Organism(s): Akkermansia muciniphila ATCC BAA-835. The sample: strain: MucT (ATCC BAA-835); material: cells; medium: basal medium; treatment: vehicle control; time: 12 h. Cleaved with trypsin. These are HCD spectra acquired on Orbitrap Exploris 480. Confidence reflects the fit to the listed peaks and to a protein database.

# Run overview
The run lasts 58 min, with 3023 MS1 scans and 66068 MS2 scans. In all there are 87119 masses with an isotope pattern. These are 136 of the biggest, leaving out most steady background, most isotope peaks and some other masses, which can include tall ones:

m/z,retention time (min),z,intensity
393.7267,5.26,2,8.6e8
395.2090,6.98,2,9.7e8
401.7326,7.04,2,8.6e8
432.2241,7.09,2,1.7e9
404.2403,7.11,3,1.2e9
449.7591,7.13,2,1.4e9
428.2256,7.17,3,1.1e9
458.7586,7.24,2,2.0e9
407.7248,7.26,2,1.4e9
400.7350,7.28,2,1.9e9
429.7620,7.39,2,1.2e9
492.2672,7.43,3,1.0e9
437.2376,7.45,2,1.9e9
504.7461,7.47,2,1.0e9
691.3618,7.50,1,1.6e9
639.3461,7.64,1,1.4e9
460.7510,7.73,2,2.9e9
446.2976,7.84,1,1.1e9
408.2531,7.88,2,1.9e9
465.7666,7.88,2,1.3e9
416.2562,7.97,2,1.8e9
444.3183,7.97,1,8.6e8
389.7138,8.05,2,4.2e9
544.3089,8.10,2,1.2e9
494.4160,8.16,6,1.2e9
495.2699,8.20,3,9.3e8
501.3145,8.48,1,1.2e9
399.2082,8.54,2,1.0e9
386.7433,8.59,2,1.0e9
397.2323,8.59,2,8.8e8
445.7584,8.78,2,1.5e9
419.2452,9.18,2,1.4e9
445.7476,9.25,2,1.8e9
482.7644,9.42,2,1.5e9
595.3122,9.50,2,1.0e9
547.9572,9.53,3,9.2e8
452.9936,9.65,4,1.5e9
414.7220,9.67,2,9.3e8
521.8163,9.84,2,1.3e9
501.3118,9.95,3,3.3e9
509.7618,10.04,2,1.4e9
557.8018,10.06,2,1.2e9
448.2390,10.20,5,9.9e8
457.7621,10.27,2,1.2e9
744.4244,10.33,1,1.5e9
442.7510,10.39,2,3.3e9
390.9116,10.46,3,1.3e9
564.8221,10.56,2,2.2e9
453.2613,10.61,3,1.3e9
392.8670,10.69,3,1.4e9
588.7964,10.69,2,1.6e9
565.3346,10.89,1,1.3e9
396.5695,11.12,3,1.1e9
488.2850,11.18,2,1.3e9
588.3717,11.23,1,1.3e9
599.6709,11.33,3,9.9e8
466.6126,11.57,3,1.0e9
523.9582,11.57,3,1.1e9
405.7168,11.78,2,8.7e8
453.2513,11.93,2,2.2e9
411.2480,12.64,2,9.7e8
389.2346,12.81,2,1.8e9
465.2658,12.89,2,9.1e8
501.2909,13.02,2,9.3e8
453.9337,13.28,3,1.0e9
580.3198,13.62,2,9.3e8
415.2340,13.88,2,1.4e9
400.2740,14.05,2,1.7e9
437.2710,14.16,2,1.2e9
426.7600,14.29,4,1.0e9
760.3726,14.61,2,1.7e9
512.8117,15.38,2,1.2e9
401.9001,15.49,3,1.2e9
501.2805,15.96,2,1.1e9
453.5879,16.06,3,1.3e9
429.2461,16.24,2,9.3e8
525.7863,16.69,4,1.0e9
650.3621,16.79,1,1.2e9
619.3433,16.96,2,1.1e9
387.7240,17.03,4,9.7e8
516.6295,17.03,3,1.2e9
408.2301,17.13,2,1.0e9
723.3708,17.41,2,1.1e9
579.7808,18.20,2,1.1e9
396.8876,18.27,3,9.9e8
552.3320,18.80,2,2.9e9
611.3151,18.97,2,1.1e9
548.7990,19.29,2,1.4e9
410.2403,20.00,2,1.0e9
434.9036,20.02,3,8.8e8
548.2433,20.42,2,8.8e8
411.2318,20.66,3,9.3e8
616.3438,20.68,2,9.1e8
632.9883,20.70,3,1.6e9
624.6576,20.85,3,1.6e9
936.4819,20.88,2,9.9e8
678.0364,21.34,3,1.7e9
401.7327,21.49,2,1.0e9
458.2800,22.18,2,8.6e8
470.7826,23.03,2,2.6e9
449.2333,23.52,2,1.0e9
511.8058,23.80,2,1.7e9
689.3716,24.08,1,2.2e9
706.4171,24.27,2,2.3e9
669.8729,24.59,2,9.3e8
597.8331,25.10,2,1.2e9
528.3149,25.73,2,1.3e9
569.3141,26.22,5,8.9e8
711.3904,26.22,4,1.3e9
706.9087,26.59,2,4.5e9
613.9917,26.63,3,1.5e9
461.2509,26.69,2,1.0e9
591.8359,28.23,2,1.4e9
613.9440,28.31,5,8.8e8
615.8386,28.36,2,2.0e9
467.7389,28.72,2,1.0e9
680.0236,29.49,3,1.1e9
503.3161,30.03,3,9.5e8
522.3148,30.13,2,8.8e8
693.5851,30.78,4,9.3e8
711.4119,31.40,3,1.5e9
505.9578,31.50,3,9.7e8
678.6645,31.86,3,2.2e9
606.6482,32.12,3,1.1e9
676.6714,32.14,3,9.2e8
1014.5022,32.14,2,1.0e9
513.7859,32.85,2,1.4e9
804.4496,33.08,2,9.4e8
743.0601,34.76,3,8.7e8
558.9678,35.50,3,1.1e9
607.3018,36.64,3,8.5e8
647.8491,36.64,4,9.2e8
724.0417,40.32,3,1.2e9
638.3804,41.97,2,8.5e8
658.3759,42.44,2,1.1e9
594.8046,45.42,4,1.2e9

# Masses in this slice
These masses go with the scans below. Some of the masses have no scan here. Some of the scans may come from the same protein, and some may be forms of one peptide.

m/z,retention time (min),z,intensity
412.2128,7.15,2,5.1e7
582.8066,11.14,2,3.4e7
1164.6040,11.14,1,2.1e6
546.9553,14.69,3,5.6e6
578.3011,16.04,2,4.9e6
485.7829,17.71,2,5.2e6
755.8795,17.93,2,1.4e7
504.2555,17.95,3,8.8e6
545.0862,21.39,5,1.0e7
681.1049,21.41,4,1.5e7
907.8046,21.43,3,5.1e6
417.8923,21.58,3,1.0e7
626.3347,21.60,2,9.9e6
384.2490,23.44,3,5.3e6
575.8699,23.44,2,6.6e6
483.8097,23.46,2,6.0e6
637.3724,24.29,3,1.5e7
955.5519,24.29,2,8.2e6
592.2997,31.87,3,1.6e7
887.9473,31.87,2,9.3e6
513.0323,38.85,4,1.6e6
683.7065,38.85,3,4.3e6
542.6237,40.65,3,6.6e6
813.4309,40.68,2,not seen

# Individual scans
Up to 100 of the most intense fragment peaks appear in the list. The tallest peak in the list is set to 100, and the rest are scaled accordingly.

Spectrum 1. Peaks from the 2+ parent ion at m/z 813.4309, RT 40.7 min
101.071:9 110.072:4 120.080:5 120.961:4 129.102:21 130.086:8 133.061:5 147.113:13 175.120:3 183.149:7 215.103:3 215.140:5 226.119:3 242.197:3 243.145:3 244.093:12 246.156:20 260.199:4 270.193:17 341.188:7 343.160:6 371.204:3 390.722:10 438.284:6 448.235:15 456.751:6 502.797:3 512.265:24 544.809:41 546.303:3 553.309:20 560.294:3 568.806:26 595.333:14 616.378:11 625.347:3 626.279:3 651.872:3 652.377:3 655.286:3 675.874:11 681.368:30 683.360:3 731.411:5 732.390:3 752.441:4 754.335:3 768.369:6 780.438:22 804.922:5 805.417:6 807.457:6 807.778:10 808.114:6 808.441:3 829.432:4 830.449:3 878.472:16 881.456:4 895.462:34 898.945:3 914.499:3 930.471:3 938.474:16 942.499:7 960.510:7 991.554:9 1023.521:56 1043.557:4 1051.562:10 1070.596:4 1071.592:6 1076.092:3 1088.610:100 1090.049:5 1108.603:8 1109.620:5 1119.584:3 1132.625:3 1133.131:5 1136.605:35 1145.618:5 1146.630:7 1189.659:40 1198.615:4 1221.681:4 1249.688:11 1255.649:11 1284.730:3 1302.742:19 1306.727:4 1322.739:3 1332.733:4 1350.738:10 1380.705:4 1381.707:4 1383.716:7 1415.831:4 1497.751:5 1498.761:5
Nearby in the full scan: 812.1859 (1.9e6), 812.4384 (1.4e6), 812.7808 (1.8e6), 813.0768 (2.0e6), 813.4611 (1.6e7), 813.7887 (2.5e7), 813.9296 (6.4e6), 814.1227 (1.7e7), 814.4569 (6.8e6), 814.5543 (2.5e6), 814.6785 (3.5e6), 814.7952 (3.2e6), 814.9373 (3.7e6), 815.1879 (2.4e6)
Interpreted peaks:
  101.071 immonium Q
  120.080 immonium F
  175.120 y1
  226.119 b2-NH3
  243.145 b2
  246.156 y2
  371.204 b3
  655.286 y5
  683.360 y12-H2O++
  768.369 y6
  804.922 precursor-NH3++
  805.417 precursor-NH3++ isotope
  881.456 y7
  938.474 y8
  1051.562 y9
  1198.615 y10
  1255.649 y11
  1380.705 b12
  1381.707 b12 isotope
  1383.716 y12
  1497.751 y13
  1498.761 y13 isotope
Proposed sequence: KNQGFLGLLMYDAR
Certainty: 90%
Likely co-fragmented peptide: RIPADQVDQLLTPIFDREAIK/3 at m/z 813.45, with y1 147.113, y2 260.199, b2 270.193, b4 438.284, b5 553.309, y5 616.378, b6 681.368, b7 780.438, y7 878.472, b8 895.462, y8 991.554, b9 1023.521, y9 1088.610, b10 1136.605, y10 1189.659, b11 1249.688, y11 1302.742, b12 1350.738, y12 1415.831

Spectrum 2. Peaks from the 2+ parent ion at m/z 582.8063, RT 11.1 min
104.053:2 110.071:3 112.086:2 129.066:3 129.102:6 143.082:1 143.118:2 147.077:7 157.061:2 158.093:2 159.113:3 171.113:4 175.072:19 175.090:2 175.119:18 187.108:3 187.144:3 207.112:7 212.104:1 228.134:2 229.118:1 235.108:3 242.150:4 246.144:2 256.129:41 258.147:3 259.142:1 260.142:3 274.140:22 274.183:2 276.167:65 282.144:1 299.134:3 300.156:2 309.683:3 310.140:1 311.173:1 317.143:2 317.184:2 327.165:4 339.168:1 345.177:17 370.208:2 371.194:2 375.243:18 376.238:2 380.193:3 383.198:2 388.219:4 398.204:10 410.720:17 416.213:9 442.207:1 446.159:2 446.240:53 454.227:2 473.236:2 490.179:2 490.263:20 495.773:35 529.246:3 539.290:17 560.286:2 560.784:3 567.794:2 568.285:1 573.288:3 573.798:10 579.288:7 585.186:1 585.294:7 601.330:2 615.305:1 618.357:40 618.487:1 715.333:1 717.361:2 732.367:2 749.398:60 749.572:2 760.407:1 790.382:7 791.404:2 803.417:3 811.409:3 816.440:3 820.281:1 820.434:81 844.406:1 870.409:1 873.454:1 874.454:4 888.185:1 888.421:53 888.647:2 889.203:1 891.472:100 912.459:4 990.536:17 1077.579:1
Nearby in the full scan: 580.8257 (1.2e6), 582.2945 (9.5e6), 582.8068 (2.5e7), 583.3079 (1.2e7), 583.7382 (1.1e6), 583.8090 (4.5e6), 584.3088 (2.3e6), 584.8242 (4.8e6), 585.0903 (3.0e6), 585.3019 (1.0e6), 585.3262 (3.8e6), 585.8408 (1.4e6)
Interpreted peaks:
  104.053 immonium M
  112.086 immonium R-NH3
  143.082 int AA
  143.118 int VA-CO
  147.077 a2
  157.061 b2-H2O
  158.093 y1-NH3
  159.113 int SV-CO
  171.113 int VA
  175.072 b2
  175.119 y1
  187.108 int SV
  242.150 int VAA
  246.144 a3
  256.129 b3-H2O
  258.147 int SVA
  260.142 int MK
  274.140 b3
  309.683 y5++
  317.184 a4
  327.165 b4-H2O
  345.177 b4
  388.219 a5
  398.204 b5-H2O
  410.720 y7++
  416.213 b5
  446.240 y8++
  473.236 y4-NH3
  490.263 y4
  495.773 y9++
  529.246 b6-H2O
  539.290 y10++
  573.798 precursor-H2O++
  601.330 y5-NH3
  618.357 y5
  732.367 y6-NH3
  749.398 y6
  790.382 b8
  820.434 y7
  873.454 y8-H2O
  891.472 y8
  990.536 y9
  1077.579 y10
Proposed sequence: SSVAAMKDTVR
Certainty: 99%

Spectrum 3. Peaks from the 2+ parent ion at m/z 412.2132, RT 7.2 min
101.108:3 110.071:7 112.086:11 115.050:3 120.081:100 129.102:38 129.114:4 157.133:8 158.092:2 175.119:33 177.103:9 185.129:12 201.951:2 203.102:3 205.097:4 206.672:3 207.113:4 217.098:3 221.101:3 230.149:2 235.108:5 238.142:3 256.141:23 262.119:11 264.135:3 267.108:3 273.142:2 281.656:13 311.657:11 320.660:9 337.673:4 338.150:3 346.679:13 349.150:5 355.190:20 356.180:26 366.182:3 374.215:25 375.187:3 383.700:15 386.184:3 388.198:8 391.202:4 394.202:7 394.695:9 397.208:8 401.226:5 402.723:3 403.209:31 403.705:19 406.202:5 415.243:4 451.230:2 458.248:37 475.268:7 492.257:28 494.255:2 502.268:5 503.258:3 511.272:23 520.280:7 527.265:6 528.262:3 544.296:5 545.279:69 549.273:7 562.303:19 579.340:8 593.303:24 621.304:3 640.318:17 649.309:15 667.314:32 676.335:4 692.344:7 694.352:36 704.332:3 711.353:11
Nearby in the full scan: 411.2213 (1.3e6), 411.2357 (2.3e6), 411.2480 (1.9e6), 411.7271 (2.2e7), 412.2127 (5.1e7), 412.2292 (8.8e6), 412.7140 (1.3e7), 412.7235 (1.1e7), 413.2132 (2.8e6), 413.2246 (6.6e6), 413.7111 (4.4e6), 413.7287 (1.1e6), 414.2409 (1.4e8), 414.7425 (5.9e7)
Interpreted peaks:
  112.086 immonium R-NH3
  115.050 b2
  120.081 immonium F
  129.114 immonium R
  158.092 y1-NH3
  175.119 y1
  177.103 int GF-CO
  205.097 int GF
  207.113 int FS-CO
  217.098 int FS-H2O
  235.108 int FS
  238.142 y4++
  262.119 b3
  273.142 y5-NH3++
  281.656 y5++
  346.679 y6-NH3++
  349.150 b4
  355.190 y6++
  375.187 y7-NH3++
  383.700 y7++
  401.226 y3-NH3
  403.209 precursor-H2O++
  458.248 y4-NH3
  475.268 y4
  544.296 y5-H2O
  545.279 y5-NH3
  562.303 y5
  649.309 b7
  692.344 y6-NH3
Proposed sequence: GGFSGSRR
Certainty: 98%

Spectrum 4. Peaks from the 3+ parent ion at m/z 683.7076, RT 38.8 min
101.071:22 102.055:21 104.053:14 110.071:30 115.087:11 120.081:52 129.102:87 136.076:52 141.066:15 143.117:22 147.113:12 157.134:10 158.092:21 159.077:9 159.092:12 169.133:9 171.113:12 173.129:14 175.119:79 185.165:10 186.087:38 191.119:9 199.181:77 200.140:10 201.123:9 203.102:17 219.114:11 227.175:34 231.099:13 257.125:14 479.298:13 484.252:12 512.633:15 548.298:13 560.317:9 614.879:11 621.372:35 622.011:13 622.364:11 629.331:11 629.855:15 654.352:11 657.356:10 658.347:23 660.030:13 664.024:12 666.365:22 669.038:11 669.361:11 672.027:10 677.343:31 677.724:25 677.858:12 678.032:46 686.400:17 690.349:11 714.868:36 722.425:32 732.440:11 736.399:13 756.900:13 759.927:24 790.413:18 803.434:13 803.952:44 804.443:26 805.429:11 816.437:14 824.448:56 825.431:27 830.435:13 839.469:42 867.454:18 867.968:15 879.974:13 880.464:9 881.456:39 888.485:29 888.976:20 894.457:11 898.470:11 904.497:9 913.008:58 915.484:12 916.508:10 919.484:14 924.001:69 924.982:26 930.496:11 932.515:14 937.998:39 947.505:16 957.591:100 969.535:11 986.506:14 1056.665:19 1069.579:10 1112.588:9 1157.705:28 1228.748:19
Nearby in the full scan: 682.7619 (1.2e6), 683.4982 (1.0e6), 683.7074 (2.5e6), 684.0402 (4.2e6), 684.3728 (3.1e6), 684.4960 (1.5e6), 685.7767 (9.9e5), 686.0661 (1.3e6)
Interpreted peaks:
  101.071 immonium Q
  102.055 immonium E
  120.081 immonium F
  136.076 immonium Y
  158.092 a2
  175.119 y1
  186.087 b2
  257.125 b3
  560.317 y9++
  621.372 y5
  622.011 y15+++
  629.855 y10-NH3++
  657.356 b11++
  660.030 y16+++
  678.032 precursor-NH3+++
  686.400 y11-NH3++
  714.868 b12++
  736.399 y6
  759.927 y12-NH3++
  824.448 y13-NH3++
  881.456 b15++
  888.485 y14-NH3++
  924.001 y15-NH3++
  932.515 y15++
  937.998 b16++
Proposed sequence: ANAQEFIRNLRDYGILR
Certainty: 90%
Likely co-fragmented peptide: LIFAYSQATVPKVTLIMR/3 at m/z 684.40, with b2 227.175, y6 732.440, y8 957.591, y9 1056.665, y10 1157.705, y11 1228.748

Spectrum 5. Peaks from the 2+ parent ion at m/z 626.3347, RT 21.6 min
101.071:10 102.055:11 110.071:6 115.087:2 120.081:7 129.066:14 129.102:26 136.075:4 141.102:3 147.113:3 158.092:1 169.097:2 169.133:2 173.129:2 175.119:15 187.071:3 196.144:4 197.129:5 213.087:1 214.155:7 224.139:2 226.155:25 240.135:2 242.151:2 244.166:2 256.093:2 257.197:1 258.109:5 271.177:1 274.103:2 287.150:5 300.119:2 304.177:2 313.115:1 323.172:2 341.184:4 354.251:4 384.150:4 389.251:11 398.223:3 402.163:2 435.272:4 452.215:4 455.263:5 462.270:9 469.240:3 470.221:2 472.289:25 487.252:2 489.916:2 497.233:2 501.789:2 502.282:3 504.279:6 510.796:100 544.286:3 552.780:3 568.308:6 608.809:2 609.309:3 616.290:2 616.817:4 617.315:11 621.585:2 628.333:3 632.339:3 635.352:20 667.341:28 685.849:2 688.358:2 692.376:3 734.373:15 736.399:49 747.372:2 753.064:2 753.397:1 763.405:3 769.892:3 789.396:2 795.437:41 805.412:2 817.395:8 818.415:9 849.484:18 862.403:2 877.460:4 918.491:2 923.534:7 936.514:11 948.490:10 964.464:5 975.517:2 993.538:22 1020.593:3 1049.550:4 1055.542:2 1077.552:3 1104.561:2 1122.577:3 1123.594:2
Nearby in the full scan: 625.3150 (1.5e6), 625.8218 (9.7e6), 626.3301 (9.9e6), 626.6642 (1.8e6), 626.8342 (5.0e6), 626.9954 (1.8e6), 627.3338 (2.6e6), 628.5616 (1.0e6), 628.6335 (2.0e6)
Interpreted peaks:
  101.071 immonium Q
  102.055 immonium E
  120.081 immonium F
  158.092 y1-NH3
  175.119 y1
  271.177 y2-NH3
  287.150 b2-NH3
  304.177 b2
  435.272 y3
  544.286 y9-NH3++
  688.358 b6
  692.376 y5
  763.405 y6
  789.396 a7
  817.395 b7
  877.460 y7
  948.490 y8
  964.464 b8
  1049.550 a9
  1077.552 b9
Proposed sequence: FRANAQEFIR
Certainty: 90%

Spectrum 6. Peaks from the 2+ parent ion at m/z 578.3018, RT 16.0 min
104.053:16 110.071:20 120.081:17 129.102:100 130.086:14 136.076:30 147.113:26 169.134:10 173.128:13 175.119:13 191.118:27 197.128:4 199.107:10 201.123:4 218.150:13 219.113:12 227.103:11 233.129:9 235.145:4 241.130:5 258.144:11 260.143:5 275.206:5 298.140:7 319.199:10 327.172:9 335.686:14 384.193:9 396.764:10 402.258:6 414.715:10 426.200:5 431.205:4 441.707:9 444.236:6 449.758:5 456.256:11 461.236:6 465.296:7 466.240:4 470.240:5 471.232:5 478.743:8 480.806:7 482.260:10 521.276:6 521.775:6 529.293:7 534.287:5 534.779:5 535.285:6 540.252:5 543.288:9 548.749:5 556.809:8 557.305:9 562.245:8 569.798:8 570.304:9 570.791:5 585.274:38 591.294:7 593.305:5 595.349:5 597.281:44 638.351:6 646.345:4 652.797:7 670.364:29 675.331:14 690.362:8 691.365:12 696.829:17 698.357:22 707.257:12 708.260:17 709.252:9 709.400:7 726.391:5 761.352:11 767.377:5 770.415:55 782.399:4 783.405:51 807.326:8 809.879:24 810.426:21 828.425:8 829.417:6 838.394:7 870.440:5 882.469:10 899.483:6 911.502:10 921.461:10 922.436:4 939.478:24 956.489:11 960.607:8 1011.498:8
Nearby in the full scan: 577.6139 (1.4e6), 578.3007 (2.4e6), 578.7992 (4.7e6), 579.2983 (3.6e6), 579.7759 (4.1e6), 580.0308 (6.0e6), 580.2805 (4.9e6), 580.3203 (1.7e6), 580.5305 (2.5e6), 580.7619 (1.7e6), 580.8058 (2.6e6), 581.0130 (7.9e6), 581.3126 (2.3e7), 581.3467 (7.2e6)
Interpreted peaks:
  110.071 immonium H
  173.128 a2
  175.119 y1
  201.123 b2
  258.144 b3
  444.236 y3-H2O
  466.240 b5
  534.779 y9++
  535.285 y9++ isotope
  591.294 y4
  690.362 y5
Proposed sequence: SLGAHVEIC(+71.04)R
Certainty: 40%

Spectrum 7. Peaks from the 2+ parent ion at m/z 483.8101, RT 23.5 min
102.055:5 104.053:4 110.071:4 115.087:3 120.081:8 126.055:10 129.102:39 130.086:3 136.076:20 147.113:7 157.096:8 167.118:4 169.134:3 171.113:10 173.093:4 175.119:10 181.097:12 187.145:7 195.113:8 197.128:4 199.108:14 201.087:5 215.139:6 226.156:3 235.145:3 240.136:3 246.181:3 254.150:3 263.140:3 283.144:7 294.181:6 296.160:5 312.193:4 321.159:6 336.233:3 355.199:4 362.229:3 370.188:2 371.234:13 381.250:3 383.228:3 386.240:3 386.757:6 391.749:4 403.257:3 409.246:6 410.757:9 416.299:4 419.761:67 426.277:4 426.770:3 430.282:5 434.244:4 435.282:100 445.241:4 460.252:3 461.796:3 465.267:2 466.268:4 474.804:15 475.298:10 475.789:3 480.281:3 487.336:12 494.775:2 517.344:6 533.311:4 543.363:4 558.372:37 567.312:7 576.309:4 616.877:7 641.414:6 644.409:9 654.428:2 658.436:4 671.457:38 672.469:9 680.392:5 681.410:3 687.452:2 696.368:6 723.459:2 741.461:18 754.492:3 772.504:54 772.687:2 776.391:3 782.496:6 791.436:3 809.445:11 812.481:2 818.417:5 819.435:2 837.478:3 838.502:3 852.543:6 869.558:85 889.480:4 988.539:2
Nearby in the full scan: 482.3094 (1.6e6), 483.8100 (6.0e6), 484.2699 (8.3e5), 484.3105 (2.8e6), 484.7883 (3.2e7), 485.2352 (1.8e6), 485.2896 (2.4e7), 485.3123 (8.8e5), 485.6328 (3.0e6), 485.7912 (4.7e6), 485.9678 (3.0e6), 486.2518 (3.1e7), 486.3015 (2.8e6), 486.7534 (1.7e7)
Interpreted peaks:
  129.102 y1-H2O
  130.086 y1-NH3
  147.113 y1
  167.118 a2
  171.113 int PT-CO
  181.097 int PT-H2O
  187.145 int TL-CO
  195.113 b2
  197.128 int TL-H2O
  199.108 int PT
  215.139 int TL
  294.181 int PTL-H2O
  296.160 b3
  312.193 int PTL
  336.233 y6++
  381.250 a4
  383.228 int PTLA
  386.757 y7++
  409.246 b4
  410.757 b8++
  416.299 y3
  426.277 y8-H2O++
  426.770 y8-NH3++
  435.282 y8++
  474.804 precursor-H2O++
  475.298 precursor-NH3++
  480.281 b5
  487.336 y4
  533.311 b6-H2O
  558.372 y5
  654.428 y6-NH3
  671.457 y6
  754.492 y7-H2O
  772.504 y7
  869.558 y8
Proposed sequence: PPTLAALRK
Certainty: 99%

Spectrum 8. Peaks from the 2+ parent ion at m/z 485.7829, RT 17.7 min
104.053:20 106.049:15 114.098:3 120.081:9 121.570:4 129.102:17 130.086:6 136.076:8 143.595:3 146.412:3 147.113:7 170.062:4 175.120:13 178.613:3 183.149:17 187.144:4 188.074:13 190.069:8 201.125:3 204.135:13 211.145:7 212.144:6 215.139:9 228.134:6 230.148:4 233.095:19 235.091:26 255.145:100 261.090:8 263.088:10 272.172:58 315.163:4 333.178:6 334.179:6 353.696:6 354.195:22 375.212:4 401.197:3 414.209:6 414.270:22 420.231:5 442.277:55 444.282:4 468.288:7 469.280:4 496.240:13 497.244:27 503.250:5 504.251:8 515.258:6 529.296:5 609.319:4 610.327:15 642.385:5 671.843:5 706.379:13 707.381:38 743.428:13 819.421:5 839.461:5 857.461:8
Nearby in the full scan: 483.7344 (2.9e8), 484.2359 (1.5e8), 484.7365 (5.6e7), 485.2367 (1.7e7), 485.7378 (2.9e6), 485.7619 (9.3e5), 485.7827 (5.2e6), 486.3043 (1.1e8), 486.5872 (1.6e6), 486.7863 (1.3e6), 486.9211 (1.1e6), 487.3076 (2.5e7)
Interpreted peaks:
  129.102 y1-H2O
  130.086 y1-NH3
  147.113 y1
  228.134 b2
  414.270 y4
  420.231 y8-H2O++
  529.296 y5
  642.385 y6
  707.381 b7-H2O
  743.428 y7
  839.461 y8-H2O
  857.461 y8
Proposed sequence: LNTLDPAVK
Certainty: 99%

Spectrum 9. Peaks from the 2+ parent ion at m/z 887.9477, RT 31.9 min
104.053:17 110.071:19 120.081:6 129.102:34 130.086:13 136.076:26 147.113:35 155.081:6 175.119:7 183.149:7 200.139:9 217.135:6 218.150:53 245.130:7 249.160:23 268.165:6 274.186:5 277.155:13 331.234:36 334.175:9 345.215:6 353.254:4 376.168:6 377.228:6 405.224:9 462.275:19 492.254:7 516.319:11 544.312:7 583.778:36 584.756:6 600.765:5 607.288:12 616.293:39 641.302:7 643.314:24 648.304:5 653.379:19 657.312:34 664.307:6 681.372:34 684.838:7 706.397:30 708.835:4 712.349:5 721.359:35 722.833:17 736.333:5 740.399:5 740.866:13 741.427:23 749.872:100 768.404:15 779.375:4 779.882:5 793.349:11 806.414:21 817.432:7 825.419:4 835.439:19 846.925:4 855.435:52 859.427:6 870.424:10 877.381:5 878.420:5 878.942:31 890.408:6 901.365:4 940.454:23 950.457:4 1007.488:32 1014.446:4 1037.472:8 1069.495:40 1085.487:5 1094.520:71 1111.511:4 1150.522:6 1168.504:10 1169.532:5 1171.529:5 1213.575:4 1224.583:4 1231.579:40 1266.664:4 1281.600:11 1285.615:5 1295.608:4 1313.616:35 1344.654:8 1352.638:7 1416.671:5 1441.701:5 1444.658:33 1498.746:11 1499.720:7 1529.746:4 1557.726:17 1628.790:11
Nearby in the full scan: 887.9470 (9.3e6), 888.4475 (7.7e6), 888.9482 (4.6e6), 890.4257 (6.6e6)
Interpreted peaks:
  104.053 immonium M
  110.071 immonium H
  120.081 immonium F
  129.102 y1-H2O
  130.086 y1-NH3
  136.076 immonium Y
  147.113 y1
  155.081 int GP
  200.139 y2-H2O
  217.135 int PF-CO
  218.150 y2
  245.130 int PF
  249.160 a2
  268.165 int LGP
  277.155 b2
  331.234 y3
  334.175 b3
  376.168 int PFM
  405.224 int GPLH
  462.275 y4
  492.254 int PLHSG
  516.319 a5
  544.312 b5
  583.778 b11++
  607.288 y11-H2O++
  616.293 y11++
  648.304 b12-H2O++
  653.379 a6
  657.312 b12++
  681.372 b6
  706.397 y6
  712.349 y13-H2O++
  721.359 y13++
  722.833 b13++
  740.866 y14-H2O++
  749.872 y14++
  768.404 b7
  779.375 b14++
  779.882 b14++ isotope
  806.414 y15++
  817.432 y7-H2O
  825.419 b8
  835.439 y7
  878.942 precursor-H2O++
  940.454 b9
  950.457 y8
  1007.488 y9
  1069.495 b10
  1094.520 y10
  1213.575 y11-H2O
  1231.579 y11
  1285.615 a12
  1295.608 b12-H2O
  1313.616 b12
  1344.654 y12
  1416.671 a13
  1444.658 b13
  1498.746 y14
  1628.790 b15
Proposed sequence: YLGPLHSGDEPFMLAK
Certainty: 99%

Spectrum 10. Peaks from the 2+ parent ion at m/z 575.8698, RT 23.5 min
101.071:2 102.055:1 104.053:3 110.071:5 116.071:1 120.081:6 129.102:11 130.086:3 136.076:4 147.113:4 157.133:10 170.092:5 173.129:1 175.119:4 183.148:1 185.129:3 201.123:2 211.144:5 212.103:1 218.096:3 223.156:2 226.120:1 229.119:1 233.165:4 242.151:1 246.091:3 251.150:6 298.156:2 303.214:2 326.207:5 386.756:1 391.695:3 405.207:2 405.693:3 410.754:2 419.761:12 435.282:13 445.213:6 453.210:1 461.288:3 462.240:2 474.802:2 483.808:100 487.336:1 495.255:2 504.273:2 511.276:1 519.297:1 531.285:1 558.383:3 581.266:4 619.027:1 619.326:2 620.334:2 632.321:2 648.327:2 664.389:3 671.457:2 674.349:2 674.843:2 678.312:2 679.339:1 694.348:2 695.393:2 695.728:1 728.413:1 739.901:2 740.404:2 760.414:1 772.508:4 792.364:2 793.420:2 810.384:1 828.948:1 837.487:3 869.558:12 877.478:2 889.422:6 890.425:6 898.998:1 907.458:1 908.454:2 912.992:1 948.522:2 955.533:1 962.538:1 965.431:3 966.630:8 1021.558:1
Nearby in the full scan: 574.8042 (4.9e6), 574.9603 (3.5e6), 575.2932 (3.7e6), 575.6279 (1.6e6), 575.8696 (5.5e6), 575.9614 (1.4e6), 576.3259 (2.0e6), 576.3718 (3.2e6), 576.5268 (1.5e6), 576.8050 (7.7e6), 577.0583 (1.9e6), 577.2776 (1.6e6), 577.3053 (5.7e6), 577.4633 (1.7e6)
Relative to scan 7, the neutral mass is about 184.12 Da heavier. The two peak together, so the shorter may have broken off the longer in the ion source. The peaks in common include scan 7's y1, y4, y6, y7, y7++, y8 and y8++.
Interpreted peaks:
  129.102 y1-H2O
  130.086 y1-NH3
  147.113 y1
  157.133 a2
  183.148 int IP-CO
  185.129 b2
  211.144 int IP
  303.214 y2
  386.756 y7++
  435.282 y8++
  474.802 y9-H2O++
  483.808 y9++
  487.336 y4
  671.457 y6
  772.508 y7
  869.558 y8
Proposed sequence: AIPPTLAALRK
Certainty: 99%
Likely co-fragmented peptide: HSDLAGLVTQPDRPVGRHQVLTAPAIK/5 at m/z 576.12, with b4 453.210, b6 581.266, b7 694.348, b8 793.420

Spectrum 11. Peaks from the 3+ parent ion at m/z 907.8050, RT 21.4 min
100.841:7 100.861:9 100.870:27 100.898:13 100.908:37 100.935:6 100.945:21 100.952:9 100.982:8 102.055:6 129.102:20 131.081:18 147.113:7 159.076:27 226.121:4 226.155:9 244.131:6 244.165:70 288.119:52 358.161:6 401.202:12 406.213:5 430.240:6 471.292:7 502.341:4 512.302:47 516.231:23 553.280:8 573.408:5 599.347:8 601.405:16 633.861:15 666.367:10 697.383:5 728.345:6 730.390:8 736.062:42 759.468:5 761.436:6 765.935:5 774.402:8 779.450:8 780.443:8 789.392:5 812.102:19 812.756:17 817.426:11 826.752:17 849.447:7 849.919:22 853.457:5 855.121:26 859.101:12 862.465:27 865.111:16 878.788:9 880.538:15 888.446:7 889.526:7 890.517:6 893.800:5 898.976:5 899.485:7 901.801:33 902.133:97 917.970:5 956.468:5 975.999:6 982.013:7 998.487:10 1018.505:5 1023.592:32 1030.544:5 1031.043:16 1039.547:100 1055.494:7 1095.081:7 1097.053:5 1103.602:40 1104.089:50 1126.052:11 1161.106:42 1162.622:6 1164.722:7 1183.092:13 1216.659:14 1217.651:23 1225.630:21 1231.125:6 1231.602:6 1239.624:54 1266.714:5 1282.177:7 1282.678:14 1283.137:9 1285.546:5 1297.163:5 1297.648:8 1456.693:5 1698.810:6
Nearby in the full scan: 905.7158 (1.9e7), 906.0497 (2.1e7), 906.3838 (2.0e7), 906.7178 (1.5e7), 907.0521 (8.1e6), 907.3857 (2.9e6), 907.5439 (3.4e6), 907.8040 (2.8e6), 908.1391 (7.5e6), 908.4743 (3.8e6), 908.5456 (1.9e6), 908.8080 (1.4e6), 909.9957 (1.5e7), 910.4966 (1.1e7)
Interpreted peaks:
  102.055 immonium E
  129.102 y1-H2O
  131.081 a2
  147.113 y1
  159.076 b2
  226.121 int PQ
  226.155 y2-H2O
  244.131 int DK
  244.165 y2
  288.119 b3
  358.161 int ELD
  401.202 b4
  471.292 y4
  512.302 y9++
  516.231 b5
  633.861 y11++
  697.383 y6
  728.345 b12++
  812.102 y20+++
  849.919 b14++
  853.457 y14-H2O++
  862.465 y14++
  878.788 y22+++
  901.801 precursor-H2O+++
  902.133 precursor-NH3+++
  917.970 y15-H2O++
  956.468 b16++
  982.013 y16-H2O++
  998.487 b9
  1023.592 y9
  1030.544 y17-H2O++
  1031.043 y17-NH3++
  1039.547 y17++
  1095.081 y18-NH3++
  1103.602 y18++
  1126.052 b19++
  1161.106 y19++
  1183.092 b20++
  1217.651 y20++
  1231.125 b21-NH3++
  1239.624 b21++
  1266.714 y11
  1282.177 y21++
  1282.678 y21++ isotope
  1698.810 b14
Proposed sequence: SAELDKPQEWRDKDGRLPENLPK
Certainty: 99%

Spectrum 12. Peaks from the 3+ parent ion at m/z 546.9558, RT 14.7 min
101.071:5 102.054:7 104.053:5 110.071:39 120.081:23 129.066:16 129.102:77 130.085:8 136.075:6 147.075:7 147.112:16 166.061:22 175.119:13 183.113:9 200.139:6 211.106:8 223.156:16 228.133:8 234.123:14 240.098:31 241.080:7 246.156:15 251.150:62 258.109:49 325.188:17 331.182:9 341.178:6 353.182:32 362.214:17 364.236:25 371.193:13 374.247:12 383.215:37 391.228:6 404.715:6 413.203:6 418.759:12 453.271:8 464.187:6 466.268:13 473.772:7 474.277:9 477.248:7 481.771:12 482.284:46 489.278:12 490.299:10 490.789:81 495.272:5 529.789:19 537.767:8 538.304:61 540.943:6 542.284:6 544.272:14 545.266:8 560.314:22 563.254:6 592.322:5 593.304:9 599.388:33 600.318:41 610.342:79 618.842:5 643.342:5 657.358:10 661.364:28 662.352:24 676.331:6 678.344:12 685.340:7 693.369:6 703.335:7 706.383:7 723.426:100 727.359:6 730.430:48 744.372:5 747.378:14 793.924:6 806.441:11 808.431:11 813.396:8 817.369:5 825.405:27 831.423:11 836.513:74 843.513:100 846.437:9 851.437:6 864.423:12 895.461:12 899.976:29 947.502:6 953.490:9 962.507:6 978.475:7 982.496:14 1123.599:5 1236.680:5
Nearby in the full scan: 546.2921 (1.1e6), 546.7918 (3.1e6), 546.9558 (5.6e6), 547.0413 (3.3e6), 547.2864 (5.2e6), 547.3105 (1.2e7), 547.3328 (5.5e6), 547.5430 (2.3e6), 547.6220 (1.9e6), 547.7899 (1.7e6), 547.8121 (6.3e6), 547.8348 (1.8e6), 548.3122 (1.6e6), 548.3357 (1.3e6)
Interpreted peaks:
  101.071 immonium Q
  102.054 immonium E
  120.081 immonium F
  129.102 y1-H2O
  130.085 y1-NH3
  147.112 y1
  183.113 b2-NH3
  200.139 b2
  331.182 y6++
  374.247 y3
  404.715 y7++
  489.278 y4
  540.943 precursor-H2O+++
  544.272 b5
  560.314 y5
  643.342 y6-H2O
  657.358 b6
  661.364 y6
  727.359 b7-NH3
  808.431 y7
  813.396 b8-H2O
  831.423 b8
  895.461 y8
  978.475 b9
  982.496 y9
Proposed sequence: KASEQISSFTADARK
Certainty: 90%
Likely co-fragmented peptide: EQILQVHAR/2 at m/z 547.31, with y1 175.119, y2 246.156, b2 258.109, b3 371.193, y3 383.215, y4 482.284, y5 610.342, y6 723.426, y7 836.513

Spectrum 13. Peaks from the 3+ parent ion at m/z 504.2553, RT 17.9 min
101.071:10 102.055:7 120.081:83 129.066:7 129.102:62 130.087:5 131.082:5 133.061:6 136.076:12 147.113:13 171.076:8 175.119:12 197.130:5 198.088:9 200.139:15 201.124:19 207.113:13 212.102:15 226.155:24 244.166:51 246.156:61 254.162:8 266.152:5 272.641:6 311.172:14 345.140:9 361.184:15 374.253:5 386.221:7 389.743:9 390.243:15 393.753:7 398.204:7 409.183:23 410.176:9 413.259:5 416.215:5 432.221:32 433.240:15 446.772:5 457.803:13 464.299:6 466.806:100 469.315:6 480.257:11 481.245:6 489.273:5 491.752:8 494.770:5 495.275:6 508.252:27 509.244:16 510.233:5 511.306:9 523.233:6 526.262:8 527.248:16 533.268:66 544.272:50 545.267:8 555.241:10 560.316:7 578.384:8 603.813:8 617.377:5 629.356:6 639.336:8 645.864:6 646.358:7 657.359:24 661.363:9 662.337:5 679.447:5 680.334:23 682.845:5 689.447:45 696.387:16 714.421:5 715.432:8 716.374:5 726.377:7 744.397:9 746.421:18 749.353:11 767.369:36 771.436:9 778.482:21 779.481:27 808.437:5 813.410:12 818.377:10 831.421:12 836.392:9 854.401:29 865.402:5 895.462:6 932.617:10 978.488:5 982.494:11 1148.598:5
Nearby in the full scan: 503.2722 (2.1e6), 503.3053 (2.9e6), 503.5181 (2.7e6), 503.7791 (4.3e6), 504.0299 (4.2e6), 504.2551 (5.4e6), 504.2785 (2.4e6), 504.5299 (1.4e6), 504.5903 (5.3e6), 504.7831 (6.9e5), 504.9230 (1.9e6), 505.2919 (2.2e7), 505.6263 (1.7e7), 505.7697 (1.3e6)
Against scan 12, the neutral mass is about 128.10 Da lighter. Shared peaks include that scan's b2, b5, b6, b8 and b9. Shifted by that mass: that scan's y4 to 361.184 (y3 here), y5 to 432.221 (y4 here), y6 to 533.268 (y5 here), y7 to 680.334 (y6 here), y8 to 767.369 (y7 here).
Interpreted peaks:
  101.071 immonium Q
  102.055 immonium E
  120.081 immonium F
  175.119 y1
  200.139 b2
  246.156 y2
  272.641 b5++
  345.140 int SEQ
  361.184 y3
  398.204 b4-H2O
  416.215 b4
  432.221 y4
  526.262 b5-H2O
  527.248 b5-NH3
  533.268 y5
  544.272 b5
  657.359 b6
  680.334 y6
  726.377 b7-H2O
  744.397 b7
  749.353 y7-H2O
  767.369 y7
  813.410 b8-H2O
  831.421 b8
  836.392 y8-H2O
  854.401 y8
  978.488 b9
Proposed sequence: KASEQISSFTADAR
Certainty: 99%

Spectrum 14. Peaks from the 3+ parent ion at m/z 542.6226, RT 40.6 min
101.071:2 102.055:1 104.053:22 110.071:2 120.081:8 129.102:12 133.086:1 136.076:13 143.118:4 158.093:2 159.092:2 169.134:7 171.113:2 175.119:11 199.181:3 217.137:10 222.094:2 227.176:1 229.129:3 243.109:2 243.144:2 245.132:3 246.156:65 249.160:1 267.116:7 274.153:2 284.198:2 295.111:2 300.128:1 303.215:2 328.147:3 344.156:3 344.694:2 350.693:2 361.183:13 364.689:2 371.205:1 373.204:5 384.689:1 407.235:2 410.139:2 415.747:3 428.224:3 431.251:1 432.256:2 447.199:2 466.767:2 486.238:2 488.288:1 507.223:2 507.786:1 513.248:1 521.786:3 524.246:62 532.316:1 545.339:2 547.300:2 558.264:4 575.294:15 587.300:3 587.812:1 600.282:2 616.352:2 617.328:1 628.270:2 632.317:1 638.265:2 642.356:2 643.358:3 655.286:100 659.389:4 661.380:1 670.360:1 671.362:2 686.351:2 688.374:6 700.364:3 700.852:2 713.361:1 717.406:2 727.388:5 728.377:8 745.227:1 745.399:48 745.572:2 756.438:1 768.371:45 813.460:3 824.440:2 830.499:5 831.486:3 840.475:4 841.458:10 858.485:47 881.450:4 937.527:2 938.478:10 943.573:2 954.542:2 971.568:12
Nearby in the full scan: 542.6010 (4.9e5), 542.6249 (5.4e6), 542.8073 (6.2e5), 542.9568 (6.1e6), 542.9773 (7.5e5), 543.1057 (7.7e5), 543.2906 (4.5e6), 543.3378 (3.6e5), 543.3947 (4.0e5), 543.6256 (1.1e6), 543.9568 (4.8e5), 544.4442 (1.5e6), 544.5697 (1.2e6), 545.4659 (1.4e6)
The same neutral mass as scan 1, at another charge and at about the same time. The peaks in common include scan 1's b2, b3, y1, y2, y5, y6, y7 and y8.
Interpreted peaks:
  101.071 immonium Q
  104.053 immonium M
  120.081 immonium F
  136.076 immonium Y
  143.118 int LG-CO
  158.093 y1-NH3
  171.113 int LG
  175.119 y1
  199.181 int LL-CO
  217.137 int LM-CO
  227.176 int LL
  229.129 y2-NH3
  243.109 int NQ
  243.144 b2
  245.132 int LM
  246.156 y2
  267.116 int MY-CO
  284.198 int LGL
  295.111 int MY
  300.128 int NQG
  328.147 y5++
  344.156 y3-NH3
  344.694 b6++
  361.183 y3
  364.689 b7-NH3++
  371.205 b3
  373.204 b7++
  384.689 y6++
  410.139 int MYD
  428.224 b4
  447.199 int NQGF
  507.223 y4-NH3
  524.246 y4
  547.300 a5
  558.264 b5-NH3
  575.294 b5
  638.265 y5-NH3
  655.286 y5
  688.374 b6
  717.406 a7
  727.388 b7-H2O
  728.377 b7-NH3
  745.399 b7
  768.371 y6
  840.475 b8-H2O
  841.458 b8-NH3
  858.485 b8
  881.450 y7
  938.478 y8
  943.573 a9
  954.542 b9-NH3
  971.568 b9
Proposed sequence: KNQGFLGLLMYDAR
Certainty: 99%

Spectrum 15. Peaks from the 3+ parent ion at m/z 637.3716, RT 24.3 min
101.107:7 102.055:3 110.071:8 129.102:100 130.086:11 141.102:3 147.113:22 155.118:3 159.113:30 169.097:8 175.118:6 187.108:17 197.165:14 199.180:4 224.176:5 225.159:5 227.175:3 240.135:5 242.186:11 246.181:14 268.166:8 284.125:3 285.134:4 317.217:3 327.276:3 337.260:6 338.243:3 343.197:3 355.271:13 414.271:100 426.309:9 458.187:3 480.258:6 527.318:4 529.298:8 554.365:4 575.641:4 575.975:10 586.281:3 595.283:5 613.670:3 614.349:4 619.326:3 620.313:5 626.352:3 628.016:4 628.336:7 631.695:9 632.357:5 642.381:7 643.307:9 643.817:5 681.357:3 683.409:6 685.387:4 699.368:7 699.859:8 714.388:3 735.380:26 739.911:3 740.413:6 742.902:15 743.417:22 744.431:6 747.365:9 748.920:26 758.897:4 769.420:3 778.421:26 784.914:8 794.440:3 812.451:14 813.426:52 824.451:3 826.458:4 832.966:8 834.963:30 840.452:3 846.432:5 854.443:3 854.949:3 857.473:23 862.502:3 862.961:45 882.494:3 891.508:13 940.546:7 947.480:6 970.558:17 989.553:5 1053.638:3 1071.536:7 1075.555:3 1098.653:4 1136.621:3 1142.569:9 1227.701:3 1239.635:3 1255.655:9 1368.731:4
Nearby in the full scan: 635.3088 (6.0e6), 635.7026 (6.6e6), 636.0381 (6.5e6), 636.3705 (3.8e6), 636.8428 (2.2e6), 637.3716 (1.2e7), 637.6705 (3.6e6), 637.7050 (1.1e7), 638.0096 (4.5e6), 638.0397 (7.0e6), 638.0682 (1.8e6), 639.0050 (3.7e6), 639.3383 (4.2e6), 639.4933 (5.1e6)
Relative to scan 8, the neutral mass is about 939.54 Da heavier. The peaks in common include scan 8's y1, y4, y5, y6 and y8.
Interpreted peaks:
  101.107 a1
  102.055 immonium E
  129.102 y1-H2O
  130.086 y1-NH3
  141.102 int PA-CO
  147.113 y1
  159.113 y3++
  169.097 int PA
  199.180 int LI-CO
  224.176 b2-H2O
  225.159 b2-NH3
  227.175 int LI
  242.186 b2
  246.181 y2
  268.166 int PAV
  284.125 int DPA
  317.217 y3
  327.276 a3
  337.260 b3-H2O
  338.243 b3-NH3
  355.271 b3
  414.271 y4
  426.309 b4
  527.318 b10++
  529.298 y5
  554.365 b6
  614.349 y11++
  626.352 b12-NH3++
  631.695 precursor-NH3+++
  642.381 y6
  683.409 b7
  714.388 y13++
  739.911 b14-H2O++
  740.413 b14-NH3++
  742.902 y14++
  748.920 b14++
  769.420 y15-H2O++
  778.421 y15++
  794.440 b8-H2O
  812.451 b8
  824.451 b16-NH3++
  832.966 b16++
  834.963 y16++
  840.452 y8-NH3
  857.473 y8
  882.494 b17++
  891.508 y17++
  940.546 b9
  970.558 y9
  1053.638 b10
  1098.653 y10
  1227.701 y11
Proposed sequence: KLIAGAEEKLNTLDPAVK
Certainty: 99%

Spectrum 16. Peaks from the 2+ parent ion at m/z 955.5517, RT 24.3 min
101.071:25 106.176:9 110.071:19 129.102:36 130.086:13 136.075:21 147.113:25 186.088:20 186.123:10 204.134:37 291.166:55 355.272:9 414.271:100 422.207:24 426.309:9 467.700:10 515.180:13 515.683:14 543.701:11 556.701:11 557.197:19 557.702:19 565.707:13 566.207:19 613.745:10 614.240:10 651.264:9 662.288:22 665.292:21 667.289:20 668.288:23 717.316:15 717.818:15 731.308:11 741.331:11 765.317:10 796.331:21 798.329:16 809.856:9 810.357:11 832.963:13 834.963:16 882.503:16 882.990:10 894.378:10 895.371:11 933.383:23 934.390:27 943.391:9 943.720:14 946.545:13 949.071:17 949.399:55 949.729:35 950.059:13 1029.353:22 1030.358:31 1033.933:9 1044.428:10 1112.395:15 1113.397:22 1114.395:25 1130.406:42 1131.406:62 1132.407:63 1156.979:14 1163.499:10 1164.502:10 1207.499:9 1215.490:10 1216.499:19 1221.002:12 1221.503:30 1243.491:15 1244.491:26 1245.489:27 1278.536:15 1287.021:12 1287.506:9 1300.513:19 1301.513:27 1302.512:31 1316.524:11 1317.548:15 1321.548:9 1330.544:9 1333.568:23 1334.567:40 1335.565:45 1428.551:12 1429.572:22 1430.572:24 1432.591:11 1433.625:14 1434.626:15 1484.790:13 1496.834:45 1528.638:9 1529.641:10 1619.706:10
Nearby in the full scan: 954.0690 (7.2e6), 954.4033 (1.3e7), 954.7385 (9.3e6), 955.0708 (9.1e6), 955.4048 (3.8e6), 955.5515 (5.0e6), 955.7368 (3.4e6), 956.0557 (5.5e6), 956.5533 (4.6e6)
The same neutral mass as scan 15, in a different charge state and at about the same time. Recurring here: scan 15's b3, b4, b16++, b17++, y1, y4 and y16++.
Interpreted peaks:
  129.102 y1-H2O
  130.086 y1-NH3
  147.113 y1
  355.272 b3
  414.271 y4
  426.309 b4
  832.963 b16++
  834.963 y16++
  882.503 b17++
  882.990 y17-NH3++
  946.545 precursor-H2O++
  1484.790 y14
  1496.834 b14
Proposed sequence: KLIAGAEEKLNTLDPAVK
Certainty: 90%

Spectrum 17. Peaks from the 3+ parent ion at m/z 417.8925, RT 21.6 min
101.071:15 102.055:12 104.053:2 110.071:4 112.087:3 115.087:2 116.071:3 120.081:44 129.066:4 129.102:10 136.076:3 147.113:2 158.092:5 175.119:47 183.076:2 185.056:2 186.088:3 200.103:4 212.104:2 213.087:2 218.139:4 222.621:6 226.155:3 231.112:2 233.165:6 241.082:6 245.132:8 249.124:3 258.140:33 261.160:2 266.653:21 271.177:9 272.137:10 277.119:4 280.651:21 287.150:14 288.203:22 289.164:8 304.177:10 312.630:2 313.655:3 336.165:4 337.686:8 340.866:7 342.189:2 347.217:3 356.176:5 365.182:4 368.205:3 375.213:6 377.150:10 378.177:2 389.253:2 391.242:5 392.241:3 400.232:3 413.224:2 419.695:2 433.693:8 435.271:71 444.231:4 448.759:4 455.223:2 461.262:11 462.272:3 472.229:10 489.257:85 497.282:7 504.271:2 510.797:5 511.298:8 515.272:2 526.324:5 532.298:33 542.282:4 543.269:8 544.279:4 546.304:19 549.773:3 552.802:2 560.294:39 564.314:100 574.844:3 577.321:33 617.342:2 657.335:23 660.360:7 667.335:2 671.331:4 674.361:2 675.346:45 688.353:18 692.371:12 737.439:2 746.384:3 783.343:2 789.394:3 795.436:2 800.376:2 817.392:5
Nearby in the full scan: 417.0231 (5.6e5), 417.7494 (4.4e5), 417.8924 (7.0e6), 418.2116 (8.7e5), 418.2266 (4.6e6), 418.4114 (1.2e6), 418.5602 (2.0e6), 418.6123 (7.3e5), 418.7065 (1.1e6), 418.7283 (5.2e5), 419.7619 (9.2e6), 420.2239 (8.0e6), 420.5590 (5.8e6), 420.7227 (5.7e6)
The same neutral mass as scan 5, in a different charge state and at about the same time. Shared peaks include that scan's b2, b6, b7, y1, y3 and y5.
Interpreted peaks:
  101.071 immonium Q
  102.055 immonium E
  112.087 immonium R-NH3
  120.081 immonium F
  158.092 y1-NH3
  175.119 y1
  186.088 int AN
  200.103 int AQ
  218.139 y3++
  233.165 int FI-CO
  245.132 b4++
  249.124 int EF-CO
  261.160 int FI
  271.177 y2-NH3
  272.137 b5-NH3++
  277.119 int EF
  280.651 b5++
  287.150 b2-NH3
  288.203 y2
  304.177 b2
  336.165 b6-NH3++
  337.686 y5-H2O++
  342.189 int RAN
  347.217 a3
  375.213 b3
  413.224 int RANA
  435.271 y3
  461.262 a4
  472.229 b4-NH3
  489.257 b4
  532.298 a5
  542.282 b5-H2O
  543.269 b5-NH3
  546.304 y4-H2O
  552.802 y9++
  560.294 b5
  564.314 y4
  660.360 a6
  671.331 b6-NH3
  674.361 y5-H2O
  675.346 y5-NH3
  688.353 b6
  692.371 y5
  746.384 y6-NH3
  789.394 a7
  800.376 b7-NH3
  817.392 b7
Proposed sequence: FRANAQEFIR
Certainty: 99%

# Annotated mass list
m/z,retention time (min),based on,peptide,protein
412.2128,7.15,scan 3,GGFSGSRR,Mammalian cell entry related domain protein (B2ULW1)
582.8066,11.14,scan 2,SSVAAMKDTVR,Mammalian cell entry related domain protein (B2ULW1)
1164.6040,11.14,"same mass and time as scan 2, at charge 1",SSVAAMKDTVR,Mammalian cell entry related domain protein (B2ULW1)
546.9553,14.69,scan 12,KASEQISSFTADARK,Mammalian cell entry related domain protein (B2ULW1)
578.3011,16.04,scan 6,SLGAHVEIC(+71.04)R (only a guess),"lpxK, if the peptide is right"
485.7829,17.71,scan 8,LNTLDPAVK,Mammalian cell entry related domain protein (B2ULW1)
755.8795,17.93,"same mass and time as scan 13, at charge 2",KASEQISSFTADAR,Mammalian cell entry related domain protein (B2ULW1)
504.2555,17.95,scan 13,KASEQISSFTADAR,Mammalian cell entry related domain protein (B2ULW1)
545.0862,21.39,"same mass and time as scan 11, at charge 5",SAELDKPQEWRDKDGRLPENLPK,lpxK
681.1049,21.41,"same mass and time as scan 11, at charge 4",SAELDKPQEWRDKDGRLPENLPK,lpxK
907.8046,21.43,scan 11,SAELDKPQEWRDKDGRLPENLPK,lpxK
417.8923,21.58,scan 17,FRANAQEFIR,Mammalian cell entry related domain protein (B2ULW1)
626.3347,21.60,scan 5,FRANAQEFIR,Mammalian cell entry related domain protein (B2ULW1)
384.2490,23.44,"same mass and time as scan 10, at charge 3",AIPPTLAALRK,Mammalian cell entry related domain protein (B2ULW1)
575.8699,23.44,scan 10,AIPPTLAALRK,Mammalian cell entry related domain protein (B2ULW1)
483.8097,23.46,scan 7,PPTLAALRK,Mammalian cell entry related domain protein (B2ULW1)
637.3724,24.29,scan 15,KLIAGAEEKLNTLDPAVK,Mammalian cell entry related domain protein (B2ULW1)
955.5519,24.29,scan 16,KLIAGAEEKLNTLDPAVK,Mammalian cell entry related domain protein (B2ULW1)
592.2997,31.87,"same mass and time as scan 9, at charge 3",YLGPLHSGDEPFMLAK,lpxK
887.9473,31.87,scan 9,YLGPLHSGDEPFMLAK,lpxK
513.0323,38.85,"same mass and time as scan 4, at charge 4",ANAQEFIRNLRDYGILR,Mammalian cell entry related domain protein (B2ULW1)
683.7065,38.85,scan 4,ANAQEFIRNLRDYGILR,Mammalian cell entry related domain protein (B2ULW1)
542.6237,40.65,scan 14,KNQGFLGLLMYDAR,Mammalian cell entry related domain protein (B2ULW1)
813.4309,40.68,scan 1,KNQGFLGLLMYDAR,Mammalian cell entry related domain protein (B2ULW1)

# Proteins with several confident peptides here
- Scans 1, 2, 3, 4, 5, 7, 8, 10, 12, 13, 14, 15, 16 and 17: 11 peptides of Mammalian cell entry related domain protein (Amuc_0161, B2ULW1). These scans cover residues 224-234, 238-312 and 327-334 of its 334 residues.
- Scans 9 and 11: 2 peptides of Tetraacyldisaccharide 4'-kinase (lpxK, B2UPD5). These scans cover residues 104-126 and 135-150 of its 401 residues. Scan 6 may belong here too.